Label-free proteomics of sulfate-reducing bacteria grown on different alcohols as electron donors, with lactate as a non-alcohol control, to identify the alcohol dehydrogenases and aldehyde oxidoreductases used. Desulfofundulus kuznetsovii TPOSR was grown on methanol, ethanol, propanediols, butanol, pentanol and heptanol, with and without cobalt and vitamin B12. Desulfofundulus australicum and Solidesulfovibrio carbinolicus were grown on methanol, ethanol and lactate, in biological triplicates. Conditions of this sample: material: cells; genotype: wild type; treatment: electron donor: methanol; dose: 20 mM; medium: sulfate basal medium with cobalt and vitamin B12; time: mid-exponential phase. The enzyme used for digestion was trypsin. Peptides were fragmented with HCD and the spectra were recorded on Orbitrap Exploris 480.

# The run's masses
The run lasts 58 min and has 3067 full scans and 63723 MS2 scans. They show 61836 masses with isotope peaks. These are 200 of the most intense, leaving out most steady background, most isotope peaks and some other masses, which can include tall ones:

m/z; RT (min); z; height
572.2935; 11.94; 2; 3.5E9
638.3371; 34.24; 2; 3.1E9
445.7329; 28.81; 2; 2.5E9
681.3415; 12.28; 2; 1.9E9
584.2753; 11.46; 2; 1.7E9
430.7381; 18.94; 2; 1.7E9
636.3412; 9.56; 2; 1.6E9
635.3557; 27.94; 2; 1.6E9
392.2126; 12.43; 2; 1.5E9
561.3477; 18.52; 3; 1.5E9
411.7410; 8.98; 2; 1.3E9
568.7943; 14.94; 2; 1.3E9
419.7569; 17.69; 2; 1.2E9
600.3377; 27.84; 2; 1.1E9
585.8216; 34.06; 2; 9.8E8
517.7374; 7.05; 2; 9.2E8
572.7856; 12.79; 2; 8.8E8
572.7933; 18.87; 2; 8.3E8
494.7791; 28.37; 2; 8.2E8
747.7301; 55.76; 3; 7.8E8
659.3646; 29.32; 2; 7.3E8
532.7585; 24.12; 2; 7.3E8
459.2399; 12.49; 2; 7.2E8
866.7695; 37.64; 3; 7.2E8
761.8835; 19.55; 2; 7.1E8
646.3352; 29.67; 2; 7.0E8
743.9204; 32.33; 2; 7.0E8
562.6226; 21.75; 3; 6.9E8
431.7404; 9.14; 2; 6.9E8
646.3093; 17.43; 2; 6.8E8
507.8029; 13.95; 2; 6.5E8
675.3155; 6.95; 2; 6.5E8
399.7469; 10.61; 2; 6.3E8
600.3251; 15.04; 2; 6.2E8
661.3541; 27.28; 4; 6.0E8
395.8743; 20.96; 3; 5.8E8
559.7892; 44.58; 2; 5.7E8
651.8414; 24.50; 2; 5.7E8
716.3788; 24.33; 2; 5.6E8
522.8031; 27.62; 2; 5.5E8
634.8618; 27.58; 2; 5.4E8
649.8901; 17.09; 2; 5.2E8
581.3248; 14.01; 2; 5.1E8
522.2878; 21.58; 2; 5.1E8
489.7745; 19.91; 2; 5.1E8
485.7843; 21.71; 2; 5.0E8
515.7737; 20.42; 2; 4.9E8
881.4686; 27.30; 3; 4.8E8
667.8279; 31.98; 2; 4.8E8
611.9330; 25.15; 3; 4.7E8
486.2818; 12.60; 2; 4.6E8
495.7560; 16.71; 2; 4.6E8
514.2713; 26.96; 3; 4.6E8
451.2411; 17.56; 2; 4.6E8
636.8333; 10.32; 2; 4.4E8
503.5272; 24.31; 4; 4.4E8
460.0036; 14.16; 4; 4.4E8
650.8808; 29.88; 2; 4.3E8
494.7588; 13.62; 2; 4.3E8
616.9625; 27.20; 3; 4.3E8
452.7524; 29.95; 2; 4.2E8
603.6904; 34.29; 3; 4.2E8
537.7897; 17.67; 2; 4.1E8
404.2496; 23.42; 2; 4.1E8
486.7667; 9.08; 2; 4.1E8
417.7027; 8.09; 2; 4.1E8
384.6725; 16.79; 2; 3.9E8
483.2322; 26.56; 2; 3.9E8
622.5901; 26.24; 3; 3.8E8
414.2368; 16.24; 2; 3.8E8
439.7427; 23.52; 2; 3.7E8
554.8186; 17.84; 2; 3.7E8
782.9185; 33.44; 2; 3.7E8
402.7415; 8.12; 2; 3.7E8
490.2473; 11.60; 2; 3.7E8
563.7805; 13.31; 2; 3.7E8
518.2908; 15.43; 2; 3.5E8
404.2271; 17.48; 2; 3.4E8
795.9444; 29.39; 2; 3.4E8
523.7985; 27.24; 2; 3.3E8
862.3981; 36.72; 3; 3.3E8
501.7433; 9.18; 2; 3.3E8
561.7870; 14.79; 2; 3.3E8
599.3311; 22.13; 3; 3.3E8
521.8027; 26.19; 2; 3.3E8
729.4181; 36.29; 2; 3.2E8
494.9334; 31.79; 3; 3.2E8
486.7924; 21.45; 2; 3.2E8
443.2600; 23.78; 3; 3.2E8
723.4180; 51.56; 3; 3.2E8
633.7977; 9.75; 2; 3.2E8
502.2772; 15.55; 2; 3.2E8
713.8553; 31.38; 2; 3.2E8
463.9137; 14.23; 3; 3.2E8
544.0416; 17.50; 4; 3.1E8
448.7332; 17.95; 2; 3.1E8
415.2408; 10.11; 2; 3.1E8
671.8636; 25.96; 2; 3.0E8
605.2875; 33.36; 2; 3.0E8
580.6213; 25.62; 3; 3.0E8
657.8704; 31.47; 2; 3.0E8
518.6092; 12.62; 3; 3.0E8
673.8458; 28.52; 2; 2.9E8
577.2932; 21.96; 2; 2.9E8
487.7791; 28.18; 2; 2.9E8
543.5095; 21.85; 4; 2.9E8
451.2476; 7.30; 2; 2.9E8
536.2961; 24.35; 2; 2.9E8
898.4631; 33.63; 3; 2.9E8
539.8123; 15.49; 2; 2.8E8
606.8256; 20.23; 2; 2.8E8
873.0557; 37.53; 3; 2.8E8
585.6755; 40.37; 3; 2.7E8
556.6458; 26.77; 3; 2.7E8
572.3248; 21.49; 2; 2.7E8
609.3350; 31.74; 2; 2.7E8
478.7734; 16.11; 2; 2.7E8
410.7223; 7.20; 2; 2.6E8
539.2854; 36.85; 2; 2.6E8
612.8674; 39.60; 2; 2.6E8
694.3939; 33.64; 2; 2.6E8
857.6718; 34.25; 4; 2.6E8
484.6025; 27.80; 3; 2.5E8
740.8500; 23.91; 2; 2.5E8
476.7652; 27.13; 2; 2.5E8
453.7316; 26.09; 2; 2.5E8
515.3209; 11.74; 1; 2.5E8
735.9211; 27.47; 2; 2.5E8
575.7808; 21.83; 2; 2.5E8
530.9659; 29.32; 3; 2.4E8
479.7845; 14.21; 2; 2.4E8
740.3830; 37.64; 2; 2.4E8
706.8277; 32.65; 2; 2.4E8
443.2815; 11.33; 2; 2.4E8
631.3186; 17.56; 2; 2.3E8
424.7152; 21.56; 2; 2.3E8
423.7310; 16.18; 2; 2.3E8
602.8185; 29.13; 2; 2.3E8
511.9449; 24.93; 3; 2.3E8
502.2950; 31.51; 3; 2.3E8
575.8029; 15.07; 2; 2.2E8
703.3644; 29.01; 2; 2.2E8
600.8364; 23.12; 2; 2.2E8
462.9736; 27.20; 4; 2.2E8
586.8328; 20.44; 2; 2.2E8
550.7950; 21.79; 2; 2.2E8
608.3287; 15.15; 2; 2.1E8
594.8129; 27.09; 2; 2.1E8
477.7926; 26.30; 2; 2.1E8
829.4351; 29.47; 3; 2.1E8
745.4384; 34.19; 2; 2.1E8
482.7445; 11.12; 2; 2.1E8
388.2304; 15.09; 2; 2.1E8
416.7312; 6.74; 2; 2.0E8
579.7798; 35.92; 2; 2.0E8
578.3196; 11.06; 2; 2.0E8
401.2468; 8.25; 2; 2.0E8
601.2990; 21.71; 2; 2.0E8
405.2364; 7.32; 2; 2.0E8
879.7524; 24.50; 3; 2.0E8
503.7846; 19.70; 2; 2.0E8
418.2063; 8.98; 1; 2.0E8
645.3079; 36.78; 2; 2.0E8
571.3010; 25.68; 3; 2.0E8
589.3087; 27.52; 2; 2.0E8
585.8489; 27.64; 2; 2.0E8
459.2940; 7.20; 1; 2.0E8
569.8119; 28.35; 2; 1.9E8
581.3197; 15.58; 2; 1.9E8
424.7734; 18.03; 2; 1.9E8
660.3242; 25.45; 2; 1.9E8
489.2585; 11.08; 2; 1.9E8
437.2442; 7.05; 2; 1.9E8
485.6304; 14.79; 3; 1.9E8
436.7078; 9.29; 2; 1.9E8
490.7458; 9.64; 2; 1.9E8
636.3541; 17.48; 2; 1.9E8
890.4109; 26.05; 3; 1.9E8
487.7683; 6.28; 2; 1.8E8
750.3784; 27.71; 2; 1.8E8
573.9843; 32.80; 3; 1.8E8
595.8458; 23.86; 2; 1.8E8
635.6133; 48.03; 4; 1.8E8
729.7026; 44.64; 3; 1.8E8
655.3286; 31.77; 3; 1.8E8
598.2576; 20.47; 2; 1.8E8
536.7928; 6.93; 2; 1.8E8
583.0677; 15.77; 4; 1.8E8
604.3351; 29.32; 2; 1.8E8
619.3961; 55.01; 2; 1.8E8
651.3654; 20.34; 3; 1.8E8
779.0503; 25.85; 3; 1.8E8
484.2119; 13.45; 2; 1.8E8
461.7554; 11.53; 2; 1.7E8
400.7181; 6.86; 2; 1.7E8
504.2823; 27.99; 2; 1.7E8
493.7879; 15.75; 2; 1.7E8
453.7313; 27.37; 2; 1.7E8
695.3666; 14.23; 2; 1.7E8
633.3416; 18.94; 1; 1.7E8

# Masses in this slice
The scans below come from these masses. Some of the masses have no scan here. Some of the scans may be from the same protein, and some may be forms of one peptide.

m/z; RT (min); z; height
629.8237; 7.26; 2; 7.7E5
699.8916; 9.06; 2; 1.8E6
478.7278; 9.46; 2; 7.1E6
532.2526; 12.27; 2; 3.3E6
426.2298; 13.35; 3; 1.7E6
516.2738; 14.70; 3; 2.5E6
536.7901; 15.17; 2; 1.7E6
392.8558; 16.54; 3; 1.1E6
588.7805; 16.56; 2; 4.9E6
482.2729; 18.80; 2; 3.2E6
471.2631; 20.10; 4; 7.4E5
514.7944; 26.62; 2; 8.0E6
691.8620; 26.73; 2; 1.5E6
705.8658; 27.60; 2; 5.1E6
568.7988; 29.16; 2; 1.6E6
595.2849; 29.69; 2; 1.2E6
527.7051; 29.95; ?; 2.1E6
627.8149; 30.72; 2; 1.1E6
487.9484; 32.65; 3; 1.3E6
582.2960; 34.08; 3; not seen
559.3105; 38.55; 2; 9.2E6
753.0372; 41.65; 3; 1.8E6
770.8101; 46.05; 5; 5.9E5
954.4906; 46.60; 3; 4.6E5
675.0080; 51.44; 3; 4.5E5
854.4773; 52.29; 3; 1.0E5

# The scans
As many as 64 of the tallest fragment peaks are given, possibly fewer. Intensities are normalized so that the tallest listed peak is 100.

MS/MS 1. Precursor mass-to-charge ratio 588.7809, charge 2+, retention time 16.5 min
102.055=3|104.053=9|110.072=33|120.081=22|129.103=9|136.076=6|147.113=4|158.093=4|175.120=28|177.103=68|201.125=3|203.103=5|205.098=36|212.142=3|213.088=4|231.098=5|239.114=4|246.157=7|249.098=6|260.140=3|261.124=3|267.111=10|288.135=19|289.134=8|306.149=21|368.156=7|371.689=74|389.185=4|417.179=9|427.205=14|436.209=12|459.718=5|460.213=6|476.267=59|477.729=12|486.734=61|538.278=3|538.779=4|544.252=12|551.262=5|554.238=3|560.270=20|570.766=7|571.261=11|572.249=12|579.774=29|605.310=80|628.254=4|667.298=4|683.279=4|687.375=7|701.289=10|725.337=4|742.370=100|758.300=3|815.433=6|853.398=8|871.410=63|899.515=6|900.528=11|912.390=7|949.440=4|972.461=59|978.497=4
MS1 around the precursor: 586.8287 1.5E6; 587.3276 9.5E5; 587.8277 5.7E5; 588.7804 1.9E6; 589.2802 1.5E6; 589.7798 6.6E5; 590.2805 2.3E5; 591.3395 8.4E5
Peaks accounted for: 742.370 is y6; 605.310 is y5; 371.689 is y6++; 177.103 is a2; 486.734 is y8++; 476.267 is y4; 972.461 is y8; 205.098 is b2; 110.072 is imm H; 579.774 is parent-H2O++; 175.120 is y1; 120.081 is imm F; 306.149 is b3; 560.270 is y9++; 288.135 is b3-H2O; 427.205 is y7-H2O++; 477.729 is y8-H2O++; 544.252 is a5; 572.249 is b5; 701.289 is b6; 267.111 is internal EH; 104.053 is imm M; 417.179 is b4-H2O; 289.134 is y2-NH3; 368.156 is internal TEH; 249.098 is internal EH-H2O; 203.103 is internal TE-CO; 231.098 is internal TE; 551.262 is y9-H2O++; 213.088 is internal TE-H2O; 725.337 is y6-NH3; 239.114 is internal EH-CO; 683.279 is b6-H2O; 158.093 is y1-NH3; 554.238 is b5-H2O; 102.055 is imm E
ID: GFTEHEGIMR 0.99
From: Methyl-accepting chemotaxis protein (C3Y92_13485, A0A4P6HPY8, Solidesulfovibrio carbinolicus)

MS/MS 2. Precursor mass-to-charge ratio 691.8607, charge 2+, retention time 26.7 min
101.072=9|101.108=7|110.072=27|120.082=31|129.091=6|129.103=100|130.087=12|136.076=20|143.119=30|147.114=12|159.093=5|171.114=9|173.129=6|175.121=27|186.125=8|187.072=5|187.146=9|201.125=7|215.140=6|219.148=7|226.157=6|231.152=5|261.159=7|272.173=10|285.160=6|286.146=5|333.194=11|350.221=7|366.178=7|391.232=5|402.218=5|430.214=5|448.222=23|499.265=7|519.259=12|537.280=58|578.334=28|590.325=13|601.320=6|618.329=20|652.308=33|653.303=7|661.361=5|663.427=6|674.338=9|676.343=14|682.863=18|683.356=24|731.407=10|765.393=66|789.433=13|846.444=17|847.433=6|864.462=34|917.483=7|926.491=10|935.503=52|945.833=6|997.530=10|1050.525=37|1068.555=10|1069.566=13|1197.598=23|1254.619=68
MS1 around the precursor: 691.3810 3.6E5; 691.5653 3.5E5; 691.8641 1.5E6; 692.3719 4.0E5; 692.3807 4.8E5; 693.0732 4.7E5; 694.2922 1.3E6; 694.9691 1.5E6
Peaks accounted for: 1254.619 is y11; 765.393 is y6; 537.280 is y4; 935.503 is y8; 1050.525 is y9; 864.462 is y7; 652.308 is y5; 120.082 is imm F; 143.119 is internal AV-CO; 175.121 is y1; 448.222 is b4; 1197.598 is y10; 618.329 is b6; 136.076 is imm Y; 846.444 is b8; 519.259 is b5; 333.194 is b3; 731.407 is b7; 171.114 is internal AV; 101.072 is imm Q; 186.125 is b2; 917.483 is b9; 101.108 is a1; 847.433 is y7-NH3; 430.214 is b4-H2O; 187.072 is internal DA
ID: KGFDAVIDAYQR 0.99
From: Methyl-accepting chemotaxis protein (C3Y92_13485, A0A4P6HPY8, Solidesulfovibrio carbinolicus)

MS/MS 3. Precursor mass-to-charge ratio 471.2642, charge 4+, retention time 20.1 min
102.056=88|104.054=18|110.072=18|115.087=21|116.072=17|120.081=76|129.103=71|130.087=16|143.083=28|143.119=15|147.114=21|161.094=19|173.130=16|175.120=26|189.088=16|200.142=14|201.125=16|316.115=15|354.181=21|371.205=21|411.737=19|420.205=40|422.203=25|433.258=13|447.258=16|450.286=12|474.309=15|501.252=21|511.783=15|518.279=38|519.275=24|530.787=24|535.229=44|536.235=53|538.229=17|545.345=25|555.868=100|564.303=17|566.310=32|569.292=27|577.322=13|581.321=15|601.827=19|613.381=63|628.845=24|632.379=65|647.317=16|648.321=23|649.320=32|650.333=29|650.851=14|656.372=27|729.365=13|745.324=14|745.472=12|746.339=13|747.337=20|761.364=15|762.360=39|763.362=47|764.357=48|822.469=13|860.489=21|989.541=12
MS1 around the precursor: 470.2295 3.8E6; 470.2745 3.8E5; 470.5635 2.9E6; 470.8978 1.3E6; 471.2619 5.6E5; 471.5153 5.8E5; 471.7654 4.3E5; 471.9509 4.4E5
Peaks accounted for: 102.056 is imm E; 129.103 is y1-H2O; 632.379 is y6; 566.310 is y11++; 569.292 is b11++; 545.345 is y5; 530.787 is y10++; 147.114 is y1; 860.489 is y8; 601.827 is y12++; 411.737 is b8++; 104.054 is imm M; 110.072 is imm H; 564.303 is b5-NH3; 447.258 is b9++; 130.087 is y1-NH3; 316.115 is internal AED; 474.309 is y4; 581.321 is b5; 511.783 is b10++; 822.469 is b8; 433.258 is b4-NH3; 989.541 is y9; 745.472 is y7; 450.286 is b4
ID: KLHAMVAAAEDLSAAQKK 0.99
From: Methyl-accepting chemotaxis protein (C3Y92_13485, A0A4P6HPY8, Solidesulfovibrio carbinolicus)
Further peaks fit a co-eluting peptide: KAGNFENLDNMR (3+, m/z 470.23): 175.120 is y1; 200.142 is b2; 371.205 is b4; 420.205 is y3; 518.279 is b5; 535.229 is y4; 647.317 is b6; 648.321 is y5; 761.364 is b7; 762.360 is y6

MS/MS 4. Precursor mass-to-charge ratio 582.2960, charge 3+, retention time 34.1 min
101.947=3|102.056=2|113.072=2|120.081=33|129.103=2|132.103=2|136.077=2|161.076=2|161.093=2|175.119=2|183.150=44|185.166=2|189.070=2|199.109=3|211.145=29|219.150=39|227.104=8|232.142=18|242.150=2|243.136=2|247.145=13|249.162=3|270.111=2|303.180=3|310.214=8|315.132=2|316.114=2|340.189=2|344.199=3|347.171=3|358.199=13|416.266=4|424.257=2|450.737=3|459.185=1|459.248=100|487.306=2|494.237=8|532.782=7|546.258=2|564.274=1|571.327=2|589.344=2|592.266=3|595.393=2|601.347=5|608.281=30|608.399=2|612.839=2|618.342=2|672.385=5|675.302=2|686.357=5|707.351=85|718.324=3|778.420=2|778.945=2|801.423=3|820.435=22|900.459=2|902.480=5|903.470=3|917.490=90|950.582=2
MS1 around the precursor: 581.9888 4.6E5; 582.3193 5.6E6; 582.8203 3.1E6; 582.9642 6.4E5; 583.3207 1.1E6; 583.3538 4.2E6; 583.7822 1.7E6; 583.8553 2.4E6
Peaks accounted for: 232.142 is y2; 601.347 is y6; 672.385 is y7; 902.480 is y9; 416.266 is y4; 801.423 is y8; 303.180 is y3; 612.839 is y13-H2O++; 102.056 is imm E; 487.306 is y5; 189.070 is b2; 161.076 is a2; 175.119 is y1
ID: GMDQAVAAVTEANALAGR 0.90
From: Methyl-accepting chemotaxis protein (C3Y92_13485, A0A4P6HPY8, Solidesulfovibrio carbinolicus)
Further peaks fit a co-eluting peptide: VFPIVNFDGR (2+, m/z 582.32): 247.145 is b2; 344.199 is b3; 347.171 is y3; 494.237 is y4; 608.281 is y5; 707.351 is y6; 820.435 is y7; 917.490 is y8

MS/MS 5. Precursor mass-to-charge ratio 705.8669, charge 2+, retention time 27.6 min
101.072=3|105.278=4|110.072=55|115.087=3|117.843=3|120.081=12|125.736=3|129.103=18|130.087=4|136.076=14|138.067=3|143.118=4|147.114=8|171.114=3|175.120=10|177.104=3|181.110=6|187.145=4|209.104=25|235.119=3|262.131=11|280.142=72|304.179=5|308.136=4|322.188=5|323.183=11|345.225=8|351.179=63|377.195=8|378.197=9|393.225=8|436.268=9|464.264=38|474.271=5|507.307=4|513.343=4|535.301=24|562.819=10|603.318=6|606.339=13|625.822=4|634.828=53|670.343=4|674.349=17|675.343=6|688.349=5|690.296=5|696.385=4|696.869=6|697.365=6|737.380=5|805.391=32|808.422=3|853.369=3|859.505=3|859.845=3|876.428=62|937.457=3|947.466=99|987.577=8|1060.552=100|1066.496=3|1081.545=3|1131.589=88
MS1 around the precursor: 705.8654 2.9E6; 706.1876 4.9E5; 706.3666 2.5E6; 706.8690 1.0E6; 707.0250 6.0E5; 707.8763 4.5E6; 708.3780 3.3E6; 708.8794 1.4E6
Peaks accounted for: 1060.552 is y10; 947.466 is y9; 1131.589 is y11; 280.142 is b3; 351.179 is b4; 876.428 is y8; 110.072 is imm H; 634.828 is y12++; 464.264 is b5; 805.391 is y7; 209.104 is internal AH; 535.301 is b6; 674.349 is y6; 606.339 is b7; 323.183 is a4; 262.131 is b3-H2O; 175.120 is y1; 436.268 is a5; 393.225 is internal AHAL; 345.225 is y3; 181.110 is internal AH-CO; 603.318 is y5; 474.271 is y4; 322.188 is internal HAL; 737.380 is b8; 507.307 is a6; 143.118 is internal LG-CO; 625.822 is y12-H2O++; 670.343 is y13++; 937.457 is b10; 1066.496 is b11; 115.087 is a2; 808.422 is b9; 171.114 is internal LG
ID: AAHALAAMAEELGR 0.99
From: Methyl-accepting chemotaxis protein (C3Y92_13485, A0A4P6HPY8, Solidesulfovibrio carbinolicus)

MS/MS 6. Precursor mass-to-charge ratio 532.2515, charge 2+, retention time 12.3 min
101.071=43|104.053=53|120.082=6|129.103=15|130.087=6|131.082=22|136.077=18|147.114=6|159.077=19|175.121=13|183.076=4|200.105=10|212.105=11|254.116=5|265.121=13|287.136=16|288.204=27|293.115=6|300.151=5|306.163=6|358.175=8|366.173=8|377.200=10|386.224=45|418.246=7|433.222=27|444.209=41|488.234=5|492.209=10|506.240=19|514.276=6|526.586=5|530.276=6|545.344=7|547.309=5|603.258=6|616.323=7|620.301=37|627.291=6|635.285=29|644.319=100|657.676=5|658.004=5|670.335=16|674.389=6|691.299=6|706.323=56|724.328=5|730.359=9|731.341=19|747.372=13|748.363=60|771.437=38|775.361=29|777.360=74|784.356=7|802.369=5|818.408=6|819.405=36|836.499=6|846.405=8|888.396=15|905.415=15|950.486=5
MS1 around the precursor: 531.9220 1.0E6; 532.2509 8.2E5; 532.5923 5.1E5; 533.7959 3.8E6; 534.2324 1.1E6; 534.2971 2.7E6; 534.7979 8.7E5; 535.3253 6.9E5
Peaks accounted for: 777.360 is y7; 706.323 is y6; 104.053 is imm M; 101.071 is imm Q; 444.209 is y8-H2O++; 635.285 is y5; 131.082 is a2; 159.077 is b2; 506.240 is y4; 287.136 is b3; 888.396 is y8-NH3; 905.415 is y8; 175.121 is y1; 377.200 is y3; 358.175 is b4; 306.163 is y2; 488.234 is y4-H2O
ID: SAQAAEEAMR 0.99
From: Methyl-accepting chemotaxis protein (C3Y92_13485, A0A4P6HPY8, Solidesulfovibrio carbinolicus)
Further peaks fit a co-eluting peptide: RFEPNMAQSDRDK (3+, m/z 531.92): 147.114 is y1; 418.246 is y3; 433.222 is b3; 530.276 is b4; 620.301 is y5; 644.319 is b5; 748.363 is y6; 775.361 is b6; 819.405 is y7

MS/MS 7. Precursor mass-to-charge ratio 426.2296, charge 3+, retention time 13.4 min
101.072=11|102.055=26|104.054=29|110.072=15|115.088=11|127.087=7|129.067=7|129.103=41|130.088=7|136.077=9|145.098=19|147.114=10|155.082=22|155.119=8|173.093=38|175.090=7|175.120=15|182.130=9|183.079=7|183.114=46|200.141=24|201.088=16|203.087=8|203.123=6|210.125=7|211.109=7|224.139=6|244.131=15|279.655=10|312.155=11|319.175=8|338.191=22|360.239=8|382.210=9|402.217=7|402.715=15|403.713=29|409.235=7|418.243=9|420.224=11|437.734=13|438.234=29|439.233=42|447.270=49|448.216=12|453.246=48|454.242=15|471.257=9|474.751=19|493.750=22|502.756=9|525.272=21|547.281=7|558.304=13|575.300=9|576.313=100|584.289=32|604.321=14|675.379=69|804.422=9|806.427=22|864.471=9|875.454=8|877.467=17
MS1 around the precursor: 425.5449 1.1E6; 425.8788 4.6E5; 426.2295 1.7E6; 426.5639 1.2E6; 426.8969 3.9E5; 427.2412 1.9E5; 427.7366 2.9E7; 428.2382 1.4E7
Peaks accounted for: 576.313 is y5; 675.379 is y6; 447.270 is y4; 453.246 is b5-H2O; 439.233 is y8++; 129.103 is y1-H2O; 173.093 is internal TA; 584.289 is b6-H2O; 104.054 is imm M; 403.713 is y7++; 102.055 is imm E; 200.141 is a2; 338.191 is y6++; 155.082 is internal TA-H2O; 806.427 is y7; 525.272 is y10++; 474.751 is y9++; 145.098 is internal TA-CO; 877.467 is y8; 244.131 is internal TAA; 558.304 is y5-H2O; 101.072 is a1; 312.155 is b3-NH3; 420.224 is parent-H2O+++; 279.655 is y5-H2O++; 147.114 is y1; 382.210 is b4-H2O; 471.257 is b5; 203.087 is internal AM; 360.239 is y3; 211.109 is b2-NH3; 130.088 is y1-NH3; 210.125 is b2-H2O; 175.090 is internal AM-CO; 224.139 is y4++
ID: QVTAAMVESGRK 0.99
From: Methyl-accepting chemotaxis protein (C3Y92_13485, A0A4P6HPY8, Solidesulfovibrio carbinolicus)

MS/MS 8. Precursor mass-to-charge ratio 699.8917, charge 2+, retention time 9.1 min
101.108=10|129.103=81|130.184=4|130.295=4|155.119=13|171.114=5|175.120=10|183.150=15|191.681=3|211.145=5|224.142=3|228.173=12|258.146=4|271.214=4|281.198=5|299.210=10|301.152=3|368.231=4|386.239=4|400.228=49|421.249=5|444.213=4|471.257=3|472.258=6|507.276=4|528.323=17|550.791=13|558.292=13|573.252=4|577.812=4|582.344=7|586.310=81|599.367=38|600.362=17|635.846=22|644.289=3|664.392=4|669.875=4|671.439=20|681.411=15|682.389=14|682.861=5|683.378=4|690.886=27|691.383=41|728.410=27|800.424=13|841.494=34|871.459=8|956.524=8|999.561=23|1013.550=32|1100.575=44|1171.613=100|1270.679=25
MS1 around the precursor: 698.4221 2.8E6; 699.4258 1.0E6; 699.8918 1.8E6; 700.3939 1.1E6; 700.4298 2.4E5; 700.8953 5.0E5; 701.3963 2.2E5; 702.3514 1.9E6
Peaks accounted for: 1171.613 is y12; 586.310 is y12++; 400.228 is y4; 1100.575 is y11; 691.383 is parent-NH3++; 599.367 is y6; 841.494 is y8; 1013.550 is y10; 690.886 is parent-H2O++; 728.410 is y7; 1270.679 is y13; 999.561 is b10; 635.846 is y13++; 528.323 is y5; 550.791 is y11++; 800.424 is b8; 558.292 is b6; 228.173 is b2; 101.108 is a1; 175.120 is y1; 299.210 is b3; 871.459 is b9; 956.524 is y9; 582.344 is y6-NH3; 171.114 is internal VA; 211.145 is b2-NH3; 421.249 is y8++; 281.198 is b3-H2O; 386.239 is b4; 258.146 is internal VAS; 507.276 is y10++; 271.214 is a3; 368.231 is b4-H2O
ID: KVASGDLEAKPAGR 0.99
From: Methyl-accepting chemotaxis protein (C3Y92_13485, A0A4P6HPY8, Solidesulfovibrio carbinolicus)

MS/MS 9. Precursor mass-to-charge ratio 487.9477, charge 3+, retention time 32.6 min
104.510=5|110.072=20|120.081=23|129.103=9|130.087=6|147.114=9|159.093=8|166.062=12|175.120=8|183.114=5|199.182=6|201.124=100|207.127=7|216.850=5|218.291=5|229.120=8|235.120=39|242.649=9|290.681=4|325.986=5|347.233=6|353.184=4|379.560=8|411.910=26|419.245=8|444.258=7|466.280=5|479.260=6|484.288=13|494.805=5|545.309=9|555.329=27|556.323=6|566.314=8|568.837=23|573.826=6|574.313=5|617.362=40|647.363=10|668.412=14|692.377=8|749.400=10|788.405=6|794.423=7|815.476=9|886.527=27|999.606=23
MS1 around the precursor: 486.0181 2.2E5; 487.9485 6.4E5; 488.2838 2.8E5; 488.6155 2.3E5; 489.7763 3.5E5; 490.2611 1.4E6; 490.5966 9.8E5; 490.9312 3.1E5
Peaks accounted for: 201.124 is a2; 617.362 is y11++; 235.120 is internal PH; 886.527 is y8; 555.329 is y5; 411.910 is y11+++; 999.606 is y9; 120.081 is imm F; 568.837 is y10++; 110.072 is imm H; 668.412 is y6; 484.288 is y4; 647.363 is b6; 129.103 is y1-H2O; 147.114 is y1; 242.649 is y4++; 815.476 is y7; 566.314 is internal PHLAF; 419.245 is internal PHLA; 229.120 is b2; 379.560 is y10+++; 207.127 is internal PH-CO; 794.423 is b7; 347.233 is y3; 130.087 is y1-NH3; 466.280 is y4-H2O
ID: DLPHLAFLAHSLK 0.99
From: Sensory/regulatory protein RpfC (C3Y92_11755, A0A4P6HRE3, Solidesulfovibrio carbinolicus)

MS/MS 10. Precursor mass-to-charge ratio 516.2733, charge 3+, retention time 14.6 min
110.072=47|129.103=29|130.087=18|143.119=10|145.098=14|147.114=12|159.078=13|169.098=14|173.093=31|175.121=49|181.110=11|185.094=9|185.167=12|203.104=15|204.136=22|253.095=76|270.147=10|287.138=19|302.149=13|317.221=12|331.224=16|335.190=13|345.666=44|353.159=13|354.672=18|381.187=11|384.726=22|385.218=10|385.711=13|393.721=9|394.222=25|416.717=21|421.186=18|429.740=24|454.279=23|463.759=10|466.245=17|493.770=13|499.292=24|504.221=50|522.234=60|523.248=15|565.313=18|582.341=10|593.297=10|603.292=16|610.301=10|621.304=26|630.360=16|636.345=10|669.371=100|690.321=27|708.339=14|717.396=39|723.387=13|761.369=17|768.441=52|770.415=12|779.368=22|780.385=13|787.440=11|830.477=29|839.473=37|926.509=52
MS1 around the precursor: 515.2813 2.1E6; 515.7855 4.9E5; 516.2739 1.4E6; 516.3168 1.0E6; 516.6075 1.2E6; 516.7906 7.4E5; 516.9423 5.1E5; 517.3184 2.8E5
Peaks accounted for: 669.371 is y6; 253.095 is b2; 522.234 is b5; 926.509 is y9; 768.441 is y7; 504.221 is b5-H2O; 110.072 is imm H; 345.666 is b7-H2O++; 839.473 is y8; 173.093 is internal AT; 129.103 is y1-H2O; 690.321 is b7-H2O; 621.304 is b6; 454.279 is y4; 779.368 is b8; 204.136 is y2; 384.726 is y7++; 565.313 is y5-NH3; 130.087 is y1-NH3; 421.186 is b4; 354.672 is b7++; 761.369 is b8-H2O; 466.245 is internal SQHI; 603.292 is b6-H2O; 145.098 is internal AT-CO; 169.098 is internal PA; 708.339 is b7; 353.159 is internal SQH; 335.190 is y6++; 302.149 is b6-H2O++; 159.078 is internal SA; 147.114 is y1; 317.221 is y3; 381.187 is b8-H2O++; 270.147 is internal PAT; 582.341 is y5; 463.759 is y9++
ID: HDPATVSAVSQHIGK 0.99
From: Methyl-accepting chemotaxis protein (C3Y92_13485, A0A4P6HPY8, Solidesulfovibrio carbinolicus)

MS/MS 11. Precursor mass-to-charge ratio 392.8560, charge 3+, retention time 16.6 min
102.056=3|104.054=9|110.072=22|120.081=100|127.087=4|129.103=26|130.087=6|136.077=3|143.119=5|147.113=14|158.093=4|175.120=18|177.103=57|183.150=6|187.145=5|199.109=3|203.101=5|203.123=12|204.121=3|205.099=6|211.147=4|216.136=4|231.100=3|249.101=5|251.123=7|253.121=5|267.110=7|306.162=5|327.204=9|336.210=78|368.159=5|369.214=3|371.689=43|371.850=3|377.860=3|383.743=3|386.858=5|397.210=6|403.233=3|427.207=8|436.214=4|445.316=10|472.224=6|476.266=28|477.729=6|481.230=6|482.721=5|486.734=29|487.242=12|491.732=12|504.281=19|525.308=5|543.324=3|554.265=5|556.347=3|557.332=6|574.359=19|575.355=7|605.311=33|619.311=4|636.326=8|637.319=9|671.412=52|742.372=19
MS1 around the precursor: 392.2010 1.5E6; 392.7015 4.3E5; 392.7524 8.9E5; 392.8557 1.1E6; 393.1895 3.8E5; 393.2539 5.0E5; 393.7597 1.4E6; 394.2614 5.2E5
Same neutral mass as scan 1, at another charge and at about the same time. Recurring here: scan 1's b2, y1, y4, y5, y6, y6++ and y8++.
Peaks accounted for: 120.081 is imm F; 177.103 is a2; 371.689 is y6++; 605.311 is y5; 486.734 is y8++; 476.266 is y4; 110.072 is imm H; 742.372 is y6; 175.120 is y1; 104.054 is imm M; 427.207 is y7-H2O++; 267.110 is internal EH; 205.099 is b2; 477.729 is y8-H2O++; 306.162 is y2; 386.858 is parent-H2O+++; 249.101 is internal EH-H2O; 368.159 is internal TEH; 158.093 is y1-NH3; 436.214 is y7++; 102.056 is imm E; 231.100 is internal TE
ID: GFTEHEGIMR 0.99
From: Methyl-accepting chemotaxis protein (C3Y92_13485, A0A4P6HPY8, Solidesulfovibrio carbinolicus)

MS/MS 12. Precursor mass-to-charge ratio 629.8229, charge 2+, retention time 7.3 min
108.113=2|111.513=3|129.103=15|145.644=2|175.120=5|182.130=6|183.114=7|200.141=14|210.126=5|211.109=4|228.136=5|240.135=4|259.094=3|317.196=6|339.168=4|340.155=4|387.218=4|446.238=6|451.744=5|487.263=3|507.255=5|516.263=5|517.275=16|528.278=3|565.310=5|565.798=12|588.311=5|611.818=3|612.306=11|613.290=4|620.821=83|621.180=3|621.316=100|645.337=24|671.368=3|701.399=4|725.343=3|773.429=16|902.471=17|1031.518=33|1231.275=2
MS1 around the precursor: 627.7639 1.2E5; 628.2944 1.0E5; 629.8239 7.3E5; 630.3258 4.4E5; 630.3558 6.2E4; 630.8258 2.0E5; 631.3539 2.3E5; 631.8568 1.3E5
Peaks accounted for: 621.316 is parent-NH3++; 620.821 is parent-H2O++; 1031.518 is y9; 645.337 is y6; 902.471 is y8; 773.429 is y7; 517.275 is y5; 200.141 is a2; 565.798 is y10++; 446.238 is y4; 317.196 is y3; 451.744 is y8++; 507.255 is b9++; 516.263 is y9++; 175.120 is y1; 228.136 is b2; 210.126 is b2-H2O; 211.109 is b2-NH3; 340.155 is b3-NH3; 387.218 is y7++; 339.168 is b3-H2O; 259.094 is internal EE; 725.343 is b6-NH3
ID: QVEEKQAEAAR 0.90
From: Methyl-accepting chemotaxis protein (C3Y92_13485, A0A4P6HPY8, Solidesulfovibrio carbinolicus)

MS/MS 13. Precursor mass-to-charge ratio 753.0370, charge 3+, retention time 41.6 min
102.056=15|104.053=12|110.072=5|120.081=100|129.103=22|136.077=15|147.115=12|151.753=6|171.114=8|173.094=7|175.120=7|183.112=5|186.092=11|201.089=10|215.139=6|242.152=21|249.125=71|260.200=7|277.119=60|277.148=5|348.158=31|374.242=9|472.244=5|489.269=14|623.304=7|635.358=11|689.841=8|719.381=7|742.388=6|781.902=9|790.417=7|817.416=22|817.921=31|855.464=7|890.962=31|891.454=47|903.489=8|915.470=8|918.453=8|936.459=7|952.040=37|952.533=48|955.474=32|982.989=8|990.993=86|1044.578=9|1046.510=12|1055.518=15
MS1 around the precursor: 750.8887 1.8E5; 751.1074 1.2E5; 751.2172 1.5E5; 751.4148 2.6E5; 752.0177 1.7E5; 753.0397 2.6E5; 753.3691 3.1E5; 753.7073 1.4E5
Peaks accounted for: 120.081 is imm F; 990.993 is y18++; 249.125 is a2; 277.119 is b2; 891.454 is y8; 955.474 is y17++; 890.962 is y16++; 348.158 is b3; 817.921 is y15++ isotope; 129.103 is y1-H2O; 817.416 is y15++; 1055.518 is y19++; 102.056 is imm E; 489.269 is y4; 104.053 is imm M; 147.115 is y1; 1046.510 is y19-H2O++; 201.089 is internal EA; 781.902 is y14++; 374.242 is y3; 689.841 is y12++; 173.094 is internal TA; 790.417 is y7; 719.381 is y6; 260.200 is y2; 472.244 is y4-NH3
ID: FEAEFAALRDDTTAMVDNLK 0.99
From: Methyl-accepting chemotaxis protein (C3Y92_13485, A0A4P6HPY8, Solidesulfovibrio carbinolicus)

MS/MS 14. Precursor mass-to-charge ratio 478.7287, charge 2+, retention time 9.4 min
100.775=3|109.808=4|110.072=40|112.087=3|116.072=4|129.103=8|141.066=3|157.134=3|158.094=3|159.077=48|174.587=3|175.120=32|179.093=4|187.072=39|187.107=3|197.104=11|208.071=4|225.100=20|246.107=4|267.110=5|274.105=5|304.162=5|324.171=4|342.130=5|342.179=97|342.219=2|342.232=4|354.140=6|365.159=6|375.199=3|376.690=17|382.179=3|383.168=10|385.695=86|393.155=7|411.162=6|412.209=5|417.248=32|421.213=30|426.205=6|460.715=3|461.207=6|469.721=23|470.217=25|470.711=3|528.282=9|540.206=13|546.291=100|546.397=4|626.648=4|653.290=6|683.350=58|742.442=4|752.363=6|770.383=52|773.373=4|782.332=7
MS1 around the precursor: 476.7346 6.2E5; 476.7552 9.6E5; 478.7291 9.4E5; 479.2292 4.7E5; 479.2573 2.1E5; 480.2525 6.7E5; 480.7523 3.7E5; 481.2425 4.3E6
Peaks accounted for: 546.291 is y4; 342.179 is y5++; 385.695 is y6++; 683.350 is y5; 770.383 is y6; 159.077 is a2; 110.072 is imm H; 187.072 is b2; 175.120 is y1; 417.248 is y3; 421.213 is y7++; 470.217 is parent-NH3++; 469.721 is parent-H2O++; 225.100 is internal SH; 376.690 is y6-H2O++; 540.206 is b5; 197.104 is internal SH-CO; 383.168 is a4; 528.282 is y4-H2O; 782.332 is b7; 393.155 is b4-H2O; 354.140 is internal SHE; 411.162 is b4; 653.290 is b6; 267.110 is internal HE; 304.162 is y2; 412.209 is y7-H2O++; 274.105 is b3; 246.107 is a3; 158.094 is y1-NH3; 112.087 is imm R-NH3
ID: DASHELER 0.99
From: Sensory/regulatory protein RpfC (C3Y92_11755, A0A4P6HRE3, Solidesulfovibrio carbinolicus)

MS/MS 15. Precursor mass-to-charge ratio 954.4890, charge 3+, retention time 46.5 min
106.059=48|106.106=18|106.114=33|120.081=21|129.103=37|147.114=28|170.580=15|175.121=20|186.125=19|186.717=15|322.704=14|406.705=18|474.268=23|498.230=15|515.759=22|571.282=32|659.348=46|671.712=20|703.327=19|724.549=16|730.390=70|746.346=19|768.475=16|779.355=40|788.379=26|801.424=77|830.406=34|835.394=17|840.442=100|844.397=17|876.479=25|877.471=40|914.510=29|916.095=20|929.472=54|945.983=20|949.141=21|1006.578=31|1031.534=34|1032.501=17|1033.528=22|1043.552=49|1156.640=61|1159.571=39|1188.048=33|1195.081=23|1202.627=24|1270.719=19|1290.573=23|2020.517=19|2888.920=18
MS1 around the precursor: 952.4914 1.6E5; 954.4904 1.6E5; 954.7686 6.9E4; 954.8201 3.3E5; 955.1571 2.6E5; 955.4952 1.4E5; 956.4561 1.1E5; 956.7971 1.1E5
Peaks accounted for: 801.424 is y9; 730.390 is y8; 1156.640 is y12; 929.472 is b9; 1043.552 is y11; 659.348 is y7; 1159.571 is b11; 129.103 is y1-H2O; 830.406 is b8; 571.282 is b11-H2O++; 914.510 is y10; 147.114 is y1; 474.268 is y5; 515.759 is b10++; 746.346 is b14++; 406.705 is b8-H2O++; 844.397 is b16-H2O++
ID: RVDETASAVTQ(deam)MNSTILEIAANAGQAAK 0.85 / RVDETASAVTQMN(deam)STILEIAANAGQAAK 0.05
From: Methyl-accepting chemotaxis protein (C3Y92_13485, A0A4P6HPY8, Solidesulfovibrio carbinolicus)

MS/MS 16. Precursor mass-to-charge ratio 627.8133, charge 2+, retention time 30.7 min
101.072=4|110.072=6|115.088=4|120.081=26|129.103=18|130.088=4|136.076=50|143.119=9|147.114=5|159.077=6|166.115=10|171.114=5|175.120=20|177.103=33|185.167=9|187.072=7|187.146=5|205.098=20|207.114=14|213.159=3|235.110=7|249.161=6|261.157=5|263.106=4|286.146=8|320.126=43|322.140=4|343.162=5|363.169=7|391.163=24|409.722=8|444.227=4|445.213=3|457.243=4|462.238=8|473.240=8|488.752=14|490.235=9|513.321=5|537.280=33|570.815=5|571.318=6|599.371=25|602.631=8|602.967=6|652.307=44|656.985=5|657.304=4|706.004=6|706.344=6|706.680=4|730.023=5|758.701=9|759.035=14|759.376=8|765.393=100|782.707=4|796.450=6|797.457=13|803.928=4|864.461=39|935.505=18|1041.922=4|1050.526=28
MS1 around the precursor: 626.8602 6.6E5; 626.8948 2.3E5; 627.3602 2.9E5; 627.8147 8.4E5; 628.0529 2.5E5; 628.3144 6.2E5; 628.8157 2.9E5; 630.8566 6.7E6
Compared with scan 2, this peptide measures about 128.09 Da lighter. The peaks in common include scan 2's y1, y4, y5, y6, y7, y8 and y9. Moved by the same mass: that scan's b3 to 205.098 (b2 here), b4 to 320.126 (b3 here), b5 to 391.163 (b4 here), b6 to 490.235 (b5 here).
Peaks accounted for: 765.393 is y6; 136.076 is imm Y; 652.307 is y5; 320.126 is b3; 864.461 is y7; 537.280 is y4; 177.103 is a2; 1050.526 is y9; 120.081 is imm F; 391.163 is b4; 175.120 is y1; 205.098 is b2; 935.505 is y8; 207.114 is internal AY-CO; 143.119 is internal AV-CO; 490.235 is b5; 185.167 is internal VI-CO; 462.238 is a5; 235.110 is internal AY; 187.072 is internal DA; 363.169 is a4; 159.077 is internal DA-CO; 171.114 is internal AV; 263.106 is internal FD; 101.072 is imm Q; 213.159 is internal VI
ID: GFDAVIDAYQR 0.99
From: Methyl-accepting chemotaxis protein (C3Y92_13485, A0A4P6HPY8, Solidesulfovibrio carbinolicus)

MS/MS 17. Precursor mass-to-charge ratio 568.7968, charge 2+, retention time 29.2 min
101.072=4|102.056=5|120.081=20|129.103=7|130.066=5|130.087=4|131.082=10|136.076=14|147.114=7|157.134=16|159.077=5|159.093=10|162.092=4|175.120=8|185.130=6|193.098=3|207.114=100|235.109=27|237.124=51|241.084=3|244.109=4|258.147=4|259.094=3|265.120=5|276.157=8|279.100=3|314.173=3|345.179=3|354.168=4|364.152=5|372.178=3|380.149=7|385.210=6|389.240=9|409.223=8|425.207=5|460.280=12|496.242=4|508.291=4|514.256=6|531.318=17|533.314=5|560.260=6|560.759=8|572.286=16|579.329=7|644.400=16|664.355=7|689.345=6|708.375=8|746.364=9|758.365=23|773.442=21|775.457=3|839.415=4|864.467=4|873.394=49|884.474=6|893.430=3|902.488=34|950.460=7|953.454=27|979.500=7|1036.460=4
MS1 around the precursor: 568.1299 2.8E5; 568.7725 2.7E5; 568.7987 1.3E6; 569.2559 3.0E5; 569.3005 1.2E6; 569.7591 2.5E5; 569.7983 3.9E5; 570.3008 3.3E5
Peaks accounted for: 207.114 is a2; 902.488 is y8; 235.109 is b2; 773.442 is y7; 120.081 is imm F; 531.318 is y5; 644.400 is y6; 157.134 is internal LA-CO; 460.280 is y4; 389.240 is y3; 276.157 is y2; 147.114 is y1; 129.103 is y1-H2O; 385.210 is internal ELAA; 185.130 is internal LA; 884.474 is y8-H2O; 364.152 is b3; 102.056 is imm E; 258.147 is y2-H2O; 354.168 is internal EEL-H2O; 130.087 is y1-NH3; 314.173 is internal ELA; 372.178 is internal EEL; 259.094 is internal EE; 241.084 is internal EE-H2O
ID: SFEELAAIEK 0.99
From: Methyl-accepting chemotaxis protein (C3Y92_13485, A0A4P6HPY8, Solidesulfovibrio carbinolicus)
Further peaks fit a co-eluting peptide: TYDWYAYR (2+, m/z 569.26): 175.120 is y1; 265.120 is b2; 380.149 is b3; 409.223 is y3; 572.286 is y4; 758.365 is y5; 873.394 is y6; 1036.460 is y7

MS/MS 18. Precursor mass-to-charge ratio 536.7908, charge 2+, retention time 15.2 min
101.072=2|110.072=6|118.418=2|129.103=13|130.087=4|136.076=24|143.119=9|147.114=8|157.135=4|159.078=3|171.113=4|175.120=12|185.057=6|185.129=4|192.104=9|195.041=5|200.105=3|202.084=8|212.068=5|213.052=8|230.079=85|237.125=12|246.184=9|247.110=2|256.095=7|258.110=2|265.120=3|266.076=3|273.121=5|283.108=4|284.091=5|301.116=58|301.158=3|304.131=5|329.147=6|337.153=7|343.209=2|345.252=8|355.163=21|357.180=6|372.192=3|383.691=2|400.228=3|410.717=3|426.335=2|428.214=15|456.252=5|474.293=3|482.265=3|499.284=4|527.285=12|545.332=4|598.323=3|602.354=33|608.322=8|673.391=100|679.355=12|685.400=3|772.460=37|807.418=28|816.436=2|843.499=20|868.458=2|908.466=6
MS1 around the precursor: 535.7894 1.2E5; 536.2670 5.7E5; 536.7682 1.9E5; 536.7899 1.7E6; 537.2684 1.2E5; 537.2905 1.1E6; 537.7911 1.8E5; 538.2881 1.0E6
Peaks accounted for: 673.391 is y7; 230.079 is b2; 301.116 is b3; 772.460 is y8; 602.354 is y6; 843.499 is y9; 129.103 is y1-H2O; 246.184 is y2; 143.119 is internal AV-CO; 345.252 is y3; 147.114 is y1; 213.052 is b2-NH3; 202.084 is a2; 329.147 is internal AGAE; 357.180 is internal GAEV; 284.091 is b3-NH3; 212.068 is b2-H2O; 273.121 is a3; 283.108 is b3-H2O; 171.113 is internal AV; 545.332 is y5; 130.087 is y1-NH3; 474.293 is y4; 200.105 is internal AGA; 258.110 is internal GAE
ID: DNAVAGAEVVK 0.99
From: Methyl-accepting chemotaxis protein (C3Y92_13485, A0A4P6HPY8, Solidesulfovibrio carbinolicus)
Further peaks fit a co-eluting peptide: YTGAAGYNVR (2+, m/z 536.27): 175.120 is y1; 265.120 is b2; 608.322 is y5; 679.355 is y6; 807.418 is y8; 908.466 is y9

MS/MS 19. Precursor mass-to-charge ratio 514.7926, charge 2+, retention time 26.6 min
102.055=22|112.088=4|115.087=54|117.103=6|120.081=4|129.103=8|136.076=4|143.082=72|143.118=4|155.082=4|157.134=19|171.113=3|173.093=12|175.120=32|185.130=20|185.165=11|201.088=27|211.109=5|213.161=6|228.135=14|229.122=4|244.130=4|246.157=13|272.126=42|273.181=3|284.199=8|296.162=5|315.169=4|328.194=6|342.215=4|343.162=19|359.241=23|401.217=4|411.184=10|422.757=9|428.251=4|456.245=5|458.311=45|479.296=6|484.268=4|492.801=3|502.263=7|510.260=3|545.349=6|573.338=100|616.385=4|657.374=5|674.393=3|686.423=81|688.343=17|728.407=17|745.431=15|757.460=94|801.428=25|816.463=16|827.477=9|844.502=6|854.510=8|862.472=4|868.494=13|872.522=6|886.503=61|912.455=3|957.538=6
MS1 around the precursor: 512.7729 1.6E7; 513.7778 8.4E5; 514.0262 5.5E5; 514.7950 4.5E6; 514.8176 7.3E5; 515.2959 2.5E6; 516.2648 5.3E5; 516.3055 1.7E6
Peaks accounted for: 573.338 is y5; 757.460 is y7; 686.423 is y6; 143.082 is b2; 886.503 is y8; 115.087 is a2; 458.311 is y4; 272.126 is b3; 175.120 is y1; 201.088 is internal AE; 359.241 is y3; 102.055 is imm E; 185.130 is internal AL; 157.134 is internal AL-CO; 343.162 is b4; 246.157 is y2; 868.494 is y8-H2O; 173.093 is internal AE-CO; 185.165 is internal VL-CO; 284.199 is internal VLA; 957.538 is y9; 213.161 is internal VL; 456.245 is b5; 229.122 is internal LD; 112.088 is imm R-NH3; 244.130 is a3; 315.169 is a4; 342.215 is y3-NH3; 428.251 is a5
ID: AAEALDVLAR 0.99
From: Sensory/regulatory protein RpfC (C3Y92_11755, A0A4P6HRE3, Solidesulfovibrio carbinolicus)

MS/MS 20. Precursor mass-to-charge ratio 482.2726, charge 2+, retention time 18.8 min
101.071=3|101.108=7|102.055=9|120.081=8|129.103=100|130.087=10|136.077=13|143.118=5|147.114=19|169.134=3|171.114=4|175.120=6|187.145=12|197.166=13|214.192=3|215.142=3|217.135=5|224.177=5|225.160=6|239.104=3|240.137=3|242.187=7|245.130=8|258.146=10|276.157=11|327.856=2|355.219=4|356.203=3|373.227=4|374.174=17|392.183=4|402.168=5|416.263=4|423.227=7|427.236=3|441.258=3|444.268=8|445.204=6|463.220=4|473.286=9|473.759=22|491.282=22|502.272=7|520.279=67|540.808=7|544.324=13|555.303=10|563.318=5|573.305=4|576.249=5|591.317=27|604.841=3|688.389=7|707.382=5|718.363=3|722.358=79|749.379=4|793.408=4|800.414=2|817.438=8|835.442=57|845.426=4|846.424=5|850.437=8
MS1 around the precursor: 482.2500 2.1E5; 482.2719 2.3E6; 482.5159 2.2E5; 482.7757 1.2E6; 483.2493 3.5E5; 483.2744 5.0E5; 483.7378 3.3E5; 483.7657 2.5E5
Peaks accounted for: 129.103 is y1-H2O; 722.358 is y6; 520.279 is y4; 835.442 is y7; 591.317 is y5; 473.759 is parent-NH3++; 147.114 is y1; 374.174 is internal PFE; 276.157 is y2; 130.087 is y1-NH3; 258.146 is y2-H2O; 102.055 is imm E; 444.268 is b4; 245.130 is internal PF; 817.438 is b7; 120.081 is imm F; 101.108 is a1; 242.187 is b2; 502.272 is y4-H2O; 688.389 is b6; 423.227 is y3; 225.160 is b2-NH3; 217.135 is internal PF-CO; 224.177 is b2-H2O; 573.305 is y5-H2O; 355.219 is b3-H2O; 373.227 is b3; 427.236 is b4-NH3; 214.192 is a2; 356.203 is b3-NH3
ID: KLMAPFEK 0.99
From: Methyl-accepting chemotaxis protein (C3Y92_13485, A0A4P6HPY8, Solidesulfovibrio carbinolicus)

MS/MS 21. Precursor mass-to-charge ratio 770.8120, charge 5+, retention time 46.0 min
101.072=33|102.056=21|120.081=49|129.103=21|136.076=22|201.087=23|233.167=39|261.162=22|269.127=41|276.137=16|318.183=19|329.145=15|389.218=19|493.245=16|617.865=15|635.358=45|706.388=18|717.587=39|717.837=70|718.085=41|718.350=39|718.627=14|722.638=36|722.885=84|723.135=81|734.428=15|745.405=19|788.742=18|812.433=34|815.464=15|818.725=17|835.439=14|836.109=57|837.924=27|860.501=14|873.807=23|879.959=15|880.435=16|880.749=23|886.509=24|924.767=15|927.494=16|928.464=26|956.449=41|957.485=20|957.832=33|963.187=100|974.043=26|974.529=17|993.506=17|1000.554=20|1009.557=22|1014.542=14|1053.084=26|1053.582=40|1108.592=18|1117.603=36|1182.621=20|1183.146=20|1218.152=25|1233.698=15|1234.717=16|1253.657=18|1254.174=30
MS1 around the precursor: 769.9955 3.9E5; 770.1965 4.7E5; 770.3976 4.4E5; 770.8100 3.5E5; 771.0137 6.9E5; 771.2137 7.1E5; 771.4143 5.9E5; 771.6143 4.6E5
Peaks accounted for: 963.187 is y27+++; 836.109 is y23+++; 120.081 is imm F; 635.358 is b6; 269.127 is internal PGN; 1053.582 is y19++ isotope; 233.167 is a2; 812.433 is y22+++; 101.072 is imm Q; 1053.084 is y19++; 974.043 is y17++; 1218.152 is y22++; 886.509 is y8; 873.807 is y24+++; 261.162 is b2; 1009.557 is y18++; 129.103 is y1-H2O; 102.056 is imm E; 1182.621 is y21++; 1000.554 is y18-H2O++; 389.218 is b4; 318.183 is b3; 1108.592 is y20-NH3++; 788.742 is y21+++; 1253.657 is y23++; 706.388 is b7; 276.137 is internal FGA; 329.145 is internal AEQ; 1233.698 is y11; 815.464 is y7; 835.439 is b8
ID: LFGAFVAEQPGNLAAMQSALDEKDLPHLAFLAHSLK 0.90
From: Sensory/regulatory protein RpfC (C3Y92_11755, A0A4P6HRE3, Solidesulfovibrio carbinolicus)

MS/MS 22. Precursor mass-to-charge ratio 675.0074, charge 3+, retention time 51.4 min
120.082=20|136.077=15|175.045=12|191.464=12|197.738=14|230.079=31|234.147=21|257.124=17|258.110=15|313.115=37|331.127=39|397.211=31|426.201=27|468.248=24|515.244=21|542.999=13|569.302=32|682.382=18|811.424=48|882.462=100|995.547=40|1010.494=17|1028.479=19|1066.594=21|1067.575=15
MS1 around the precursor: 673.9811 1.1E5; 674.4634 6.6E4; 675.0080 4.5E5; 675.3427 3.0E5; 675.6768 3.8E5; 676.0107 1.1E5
Peaks accounted for: 882.462 is y8; 811.424 is y7; 995.547 is y9; 331.127 is b3; 313.115 is b3-H2O; 569.302 is y5; 397.211 is y3; 230.079 is b2; 426.201 is b4-H2O; 468.248 is y4; 234.147 is y2; 515.244 is b5; 1066.594 is y10; 1028.479 is b11; 682.382 is y6; 257.124 is internal AGQ; 258.110 is internal AGE; 136.077 is imm Y
ID: DNTLAGEAGQALAELTAYSK 0.99
From: Methyl-accepting chemotaxis protein (C3Y92_13485, A0A4P6HPY8, Solidesulfovibrio carbinolicus)

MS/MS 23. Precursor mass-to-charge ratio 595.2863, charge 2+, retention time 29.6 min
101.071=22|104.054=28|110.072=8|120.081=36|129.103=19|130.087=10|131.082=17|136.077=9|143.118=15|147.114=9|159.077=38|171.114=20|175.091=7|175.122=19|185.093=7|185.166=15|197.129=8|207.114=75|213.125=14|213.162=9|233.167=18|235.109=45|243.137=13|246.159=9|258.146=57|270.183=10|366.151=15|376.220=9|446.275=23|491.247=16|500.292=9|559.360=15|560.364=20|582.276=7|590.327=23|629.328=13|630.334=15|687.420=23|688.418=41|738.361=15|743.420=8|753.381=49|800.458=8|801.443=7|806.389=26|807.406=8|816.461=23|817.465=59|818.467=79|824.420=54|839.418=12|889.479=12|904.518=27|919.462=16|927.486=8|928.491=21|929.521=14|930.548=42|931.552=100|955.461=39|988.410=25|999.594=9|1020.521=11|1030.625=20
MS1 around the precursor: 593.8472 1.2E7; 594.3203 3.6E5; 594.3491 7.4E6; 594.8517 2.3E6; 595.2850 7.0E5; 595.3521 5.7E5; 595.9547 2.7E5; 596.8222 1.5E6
Peaks accounted for: 207.114 is a2; 824.420 is y8; 753.381 is y7; 235.109 is b2; 955.461 is y9; 120.081 is imm F; 104.054 is imm M; 129.103 is y1-H2O; 491.247 is y5; 366.151 is b3; 130.087 is y1-NH3; 136.077 is imm Y; 147.114 is y1; 376.220 is y4
ID: SFMAYVDASAK 0.99
From: Methyl-accepting chemotaxis protein (C3Y92_13485, A0A4P6HPY8, Solidesulfovibrio carbinolicus)
Further peaks fit a co-eluting peptide: SAVLEQLSLAR (2+, m/z 593.85): 159.077 is b2; 175.122 is y1; 246.159 is y2; 258.146 is b3; 446.275 is y4; 559.360 is y5; 687.420 is y6; 816.461 is y7

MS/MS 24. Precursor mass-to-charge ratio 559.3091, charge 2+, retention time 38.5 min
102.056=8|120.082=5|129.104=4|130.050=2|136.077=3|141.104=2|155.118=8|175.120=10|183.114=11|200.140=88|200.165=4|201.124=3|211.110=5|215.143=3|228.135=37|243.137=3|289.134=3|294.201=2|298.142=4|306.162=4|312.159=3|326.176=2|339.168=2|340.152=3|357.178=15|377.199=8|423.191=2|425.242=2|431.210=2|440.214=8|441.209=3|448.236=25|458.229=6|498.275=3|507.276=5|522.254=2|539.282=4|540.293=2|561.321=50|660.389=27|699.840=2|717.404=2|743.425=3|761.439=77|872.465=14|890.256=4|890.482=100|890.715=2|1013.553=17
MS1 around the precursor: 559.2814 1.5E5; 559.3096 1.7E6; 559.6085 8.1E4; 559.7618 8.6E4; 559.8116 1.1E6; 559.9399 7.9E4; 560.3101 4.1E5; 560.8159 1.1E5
Peaks accounted for: 890.482 is y8; 200.140 is a2; 761.439 is y7; 561.321 is y5; 228.135 is b2; 660.389 is y6; 448.236 is y4; 357.178 is b3; 872.465 is y8-H2O; 183.114 is internal TV-H2O; 175.120 is y1; 102.056 is imm E; 440.214 is b4-H2O; 377.199 is y3; 458.229 is b4; 211.110 is b2-NH3; 539.282 is b5-H2O; 306.162 is y2; 340.152 is b3-NH3; 243.137 is internal LE; 743.425 is y7-H2O; 289.134 is y2-NH3; 201.124 is internal TV; 431.210 is y4-NH3; 339.168 is b3-H2O
ID: NLETVLAAMR 0.99
From: Sensory/regulatory protein RpfC (C3Y92_11755, A0A4P6HRE3, Solidesulfovibrio carbinolicus)

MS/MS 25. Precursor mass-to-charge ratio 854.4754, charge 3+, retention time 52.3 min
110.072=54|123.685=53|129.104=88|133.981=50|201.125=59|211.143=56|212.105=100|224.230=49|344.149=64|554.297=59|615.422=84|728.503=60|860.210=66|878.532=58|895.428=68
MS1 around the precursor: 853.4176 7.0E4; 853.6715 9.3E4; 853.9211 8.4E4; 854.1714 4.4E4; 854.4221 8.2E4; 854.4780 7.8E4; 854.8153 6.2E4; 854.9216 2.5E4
Peaks accounted for: 615.422 is y5; 344.149 is b3; 728.503 is y6; 201.125 is a2; 878.532 is y15++
ID: DLDDKFAPIADKDFQILLLTIR picked at isotope +1 0.60
From: Methyl-accepting chemotaxis protein (C3Y92_13485, A0A4P6HPY8, Solidesulfovibrio carbinolicus), if the peptide is right

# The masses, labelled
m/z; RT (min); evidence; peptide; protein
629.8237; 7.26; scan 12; QVEEKQAEAAR; Methyl-accepting chemotaxis protein (A0A4P6HPY8)
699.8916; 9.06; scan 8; KVASGDLEAKPAGR; Methyl-accepting chemotaxis protein (A0A4P6HPY8)
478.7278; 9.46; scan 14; DASHELER; Sensory/regulatory protein RpfC (A0A4P6HRE3)
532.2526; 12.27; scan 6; SAQAAEEAMR; Methyl-accepting chemotaxis protein (A0A4P6HPY8)
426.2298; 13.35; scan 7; QVTAAMVESGRK; Methyl-accepting chemotaxis protein (A0A4P6HPY8)
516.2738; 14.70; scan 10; HDPATVSAVSQHIGK; Methyl-accepting chemotaxis protein (A0A4P6HPY8)
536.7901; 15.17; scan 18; DNAVAGAEVVK; Methyl-accepting chemotaxis protein (A0A4P6HPY8)
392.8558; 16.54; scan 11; GFTEHEGIMR; Methyl-accepting chemotaxis protein (A0A4P6HPY8)
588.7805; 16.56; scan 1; GFTEHEGIMR; Methyl-accepting chemotaxis protein (A0A4P6HPY8)
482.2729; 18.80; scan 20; KLMAPFEK; Methyl-accepting chemotaxis protein (A0A4P6HPY8)
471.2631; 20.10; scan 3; KLHAMVAAAEDLSAAQKK; Methyl-accepting chemotaxis protein (A0A4P6HPY8)
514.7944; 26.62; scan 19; AAEALDVLAR; Sensory/regulatory protein RpfC (A0A4P6HRE3)
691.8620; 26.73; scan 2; KGFDAVIDAYQR; Methyl-accepting chemotaxis protein (A0A4P6HPY8)
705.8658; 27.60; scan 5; AAHALAAMAEELGR; Methyl-accepting chemotaxis protein (A0A4P6HPY8)
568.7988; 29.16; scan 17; SFEELAAIEK; Methyl-accepting chemotaxis protein (A0A4P6HPY8)
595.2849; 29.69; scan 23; SFMAYVDASAK; Methyl-accepting chemotaxis protein (A0A4P6HPY8)
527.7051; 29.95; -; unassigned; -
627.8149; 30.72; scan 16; GFDAVIDAYQR; Methyl-accepting chemotaxis protein (A0A4P6HPY8)
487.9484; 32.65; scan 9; DLPHLAFLAHSLK; Sensory/regulatory protein RpfC (A0A4P6HRE3)
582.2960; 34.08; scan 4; GMDQAVAAVTEANALAGR; Methyl-accepting chemotaxis protein (A0A4P6HPY8)
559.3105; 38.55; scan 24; NLETVLAAMR; Sensory/regulatory protein RpfC (A0A4P6HRE3)
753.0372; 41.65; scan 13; FEAEFAALRDDTTAMVDNLK; Methyl-accepting chemotaxis protein (A0A4P6HPY8)
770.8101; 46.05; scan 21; LFGAFVAEQPGNLAAMQSALDEKDLPHLAFLAHSLK; Sensory/regulatory protein RpfC (A0A4P6HRE3)
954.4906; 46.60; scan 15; RVDETASAVTQ(deam)MNSTILEIAANAGQAAK; Methyl-accepting chemotaxis protein (A0A4P6HPY8)
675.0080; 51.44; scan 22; DNTLAGEAGQALAELTAYSK; Methyl-accepting chemotaxis protein (A0A4P6HPY8)
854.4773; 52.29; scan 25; DLDDKFAPIADKDFQILLLTIR picked at isotope +1 (uncertain); Methyl-accepting chemotaxis protein (A0A4P6HPY8), if the peptide is right

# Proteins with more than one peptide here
- Scans 1, 2, 3, 4, 5, 6, 7, 8, 10, 11, 12, 13, 15, 16, 17, 18, 20, 22 and 23: 18 peptides of Methyl-accepting chemotaxis protein (C3Y92_13485, A0A4P6HPY8, Solidesulfovibrio carbinolicus). These scans cover residues 63-77, 89-118, 121-130, 183-222, 225-243, 298-331, 336-356, 410-437, 444-454, 557-574 and 634-647 of its 685 residues. Scan 25 may belong here too.
- Scans 9, 14, 19, 21 and 24: 5 peptides of Sensory/regulatory protein RpfC (C3Y92_11755, A0A4P6HRE3, Solidesulfovibrio carbinolicus). These scans cover residues 530-565, 578-585 and 595-614 of its 620 residues.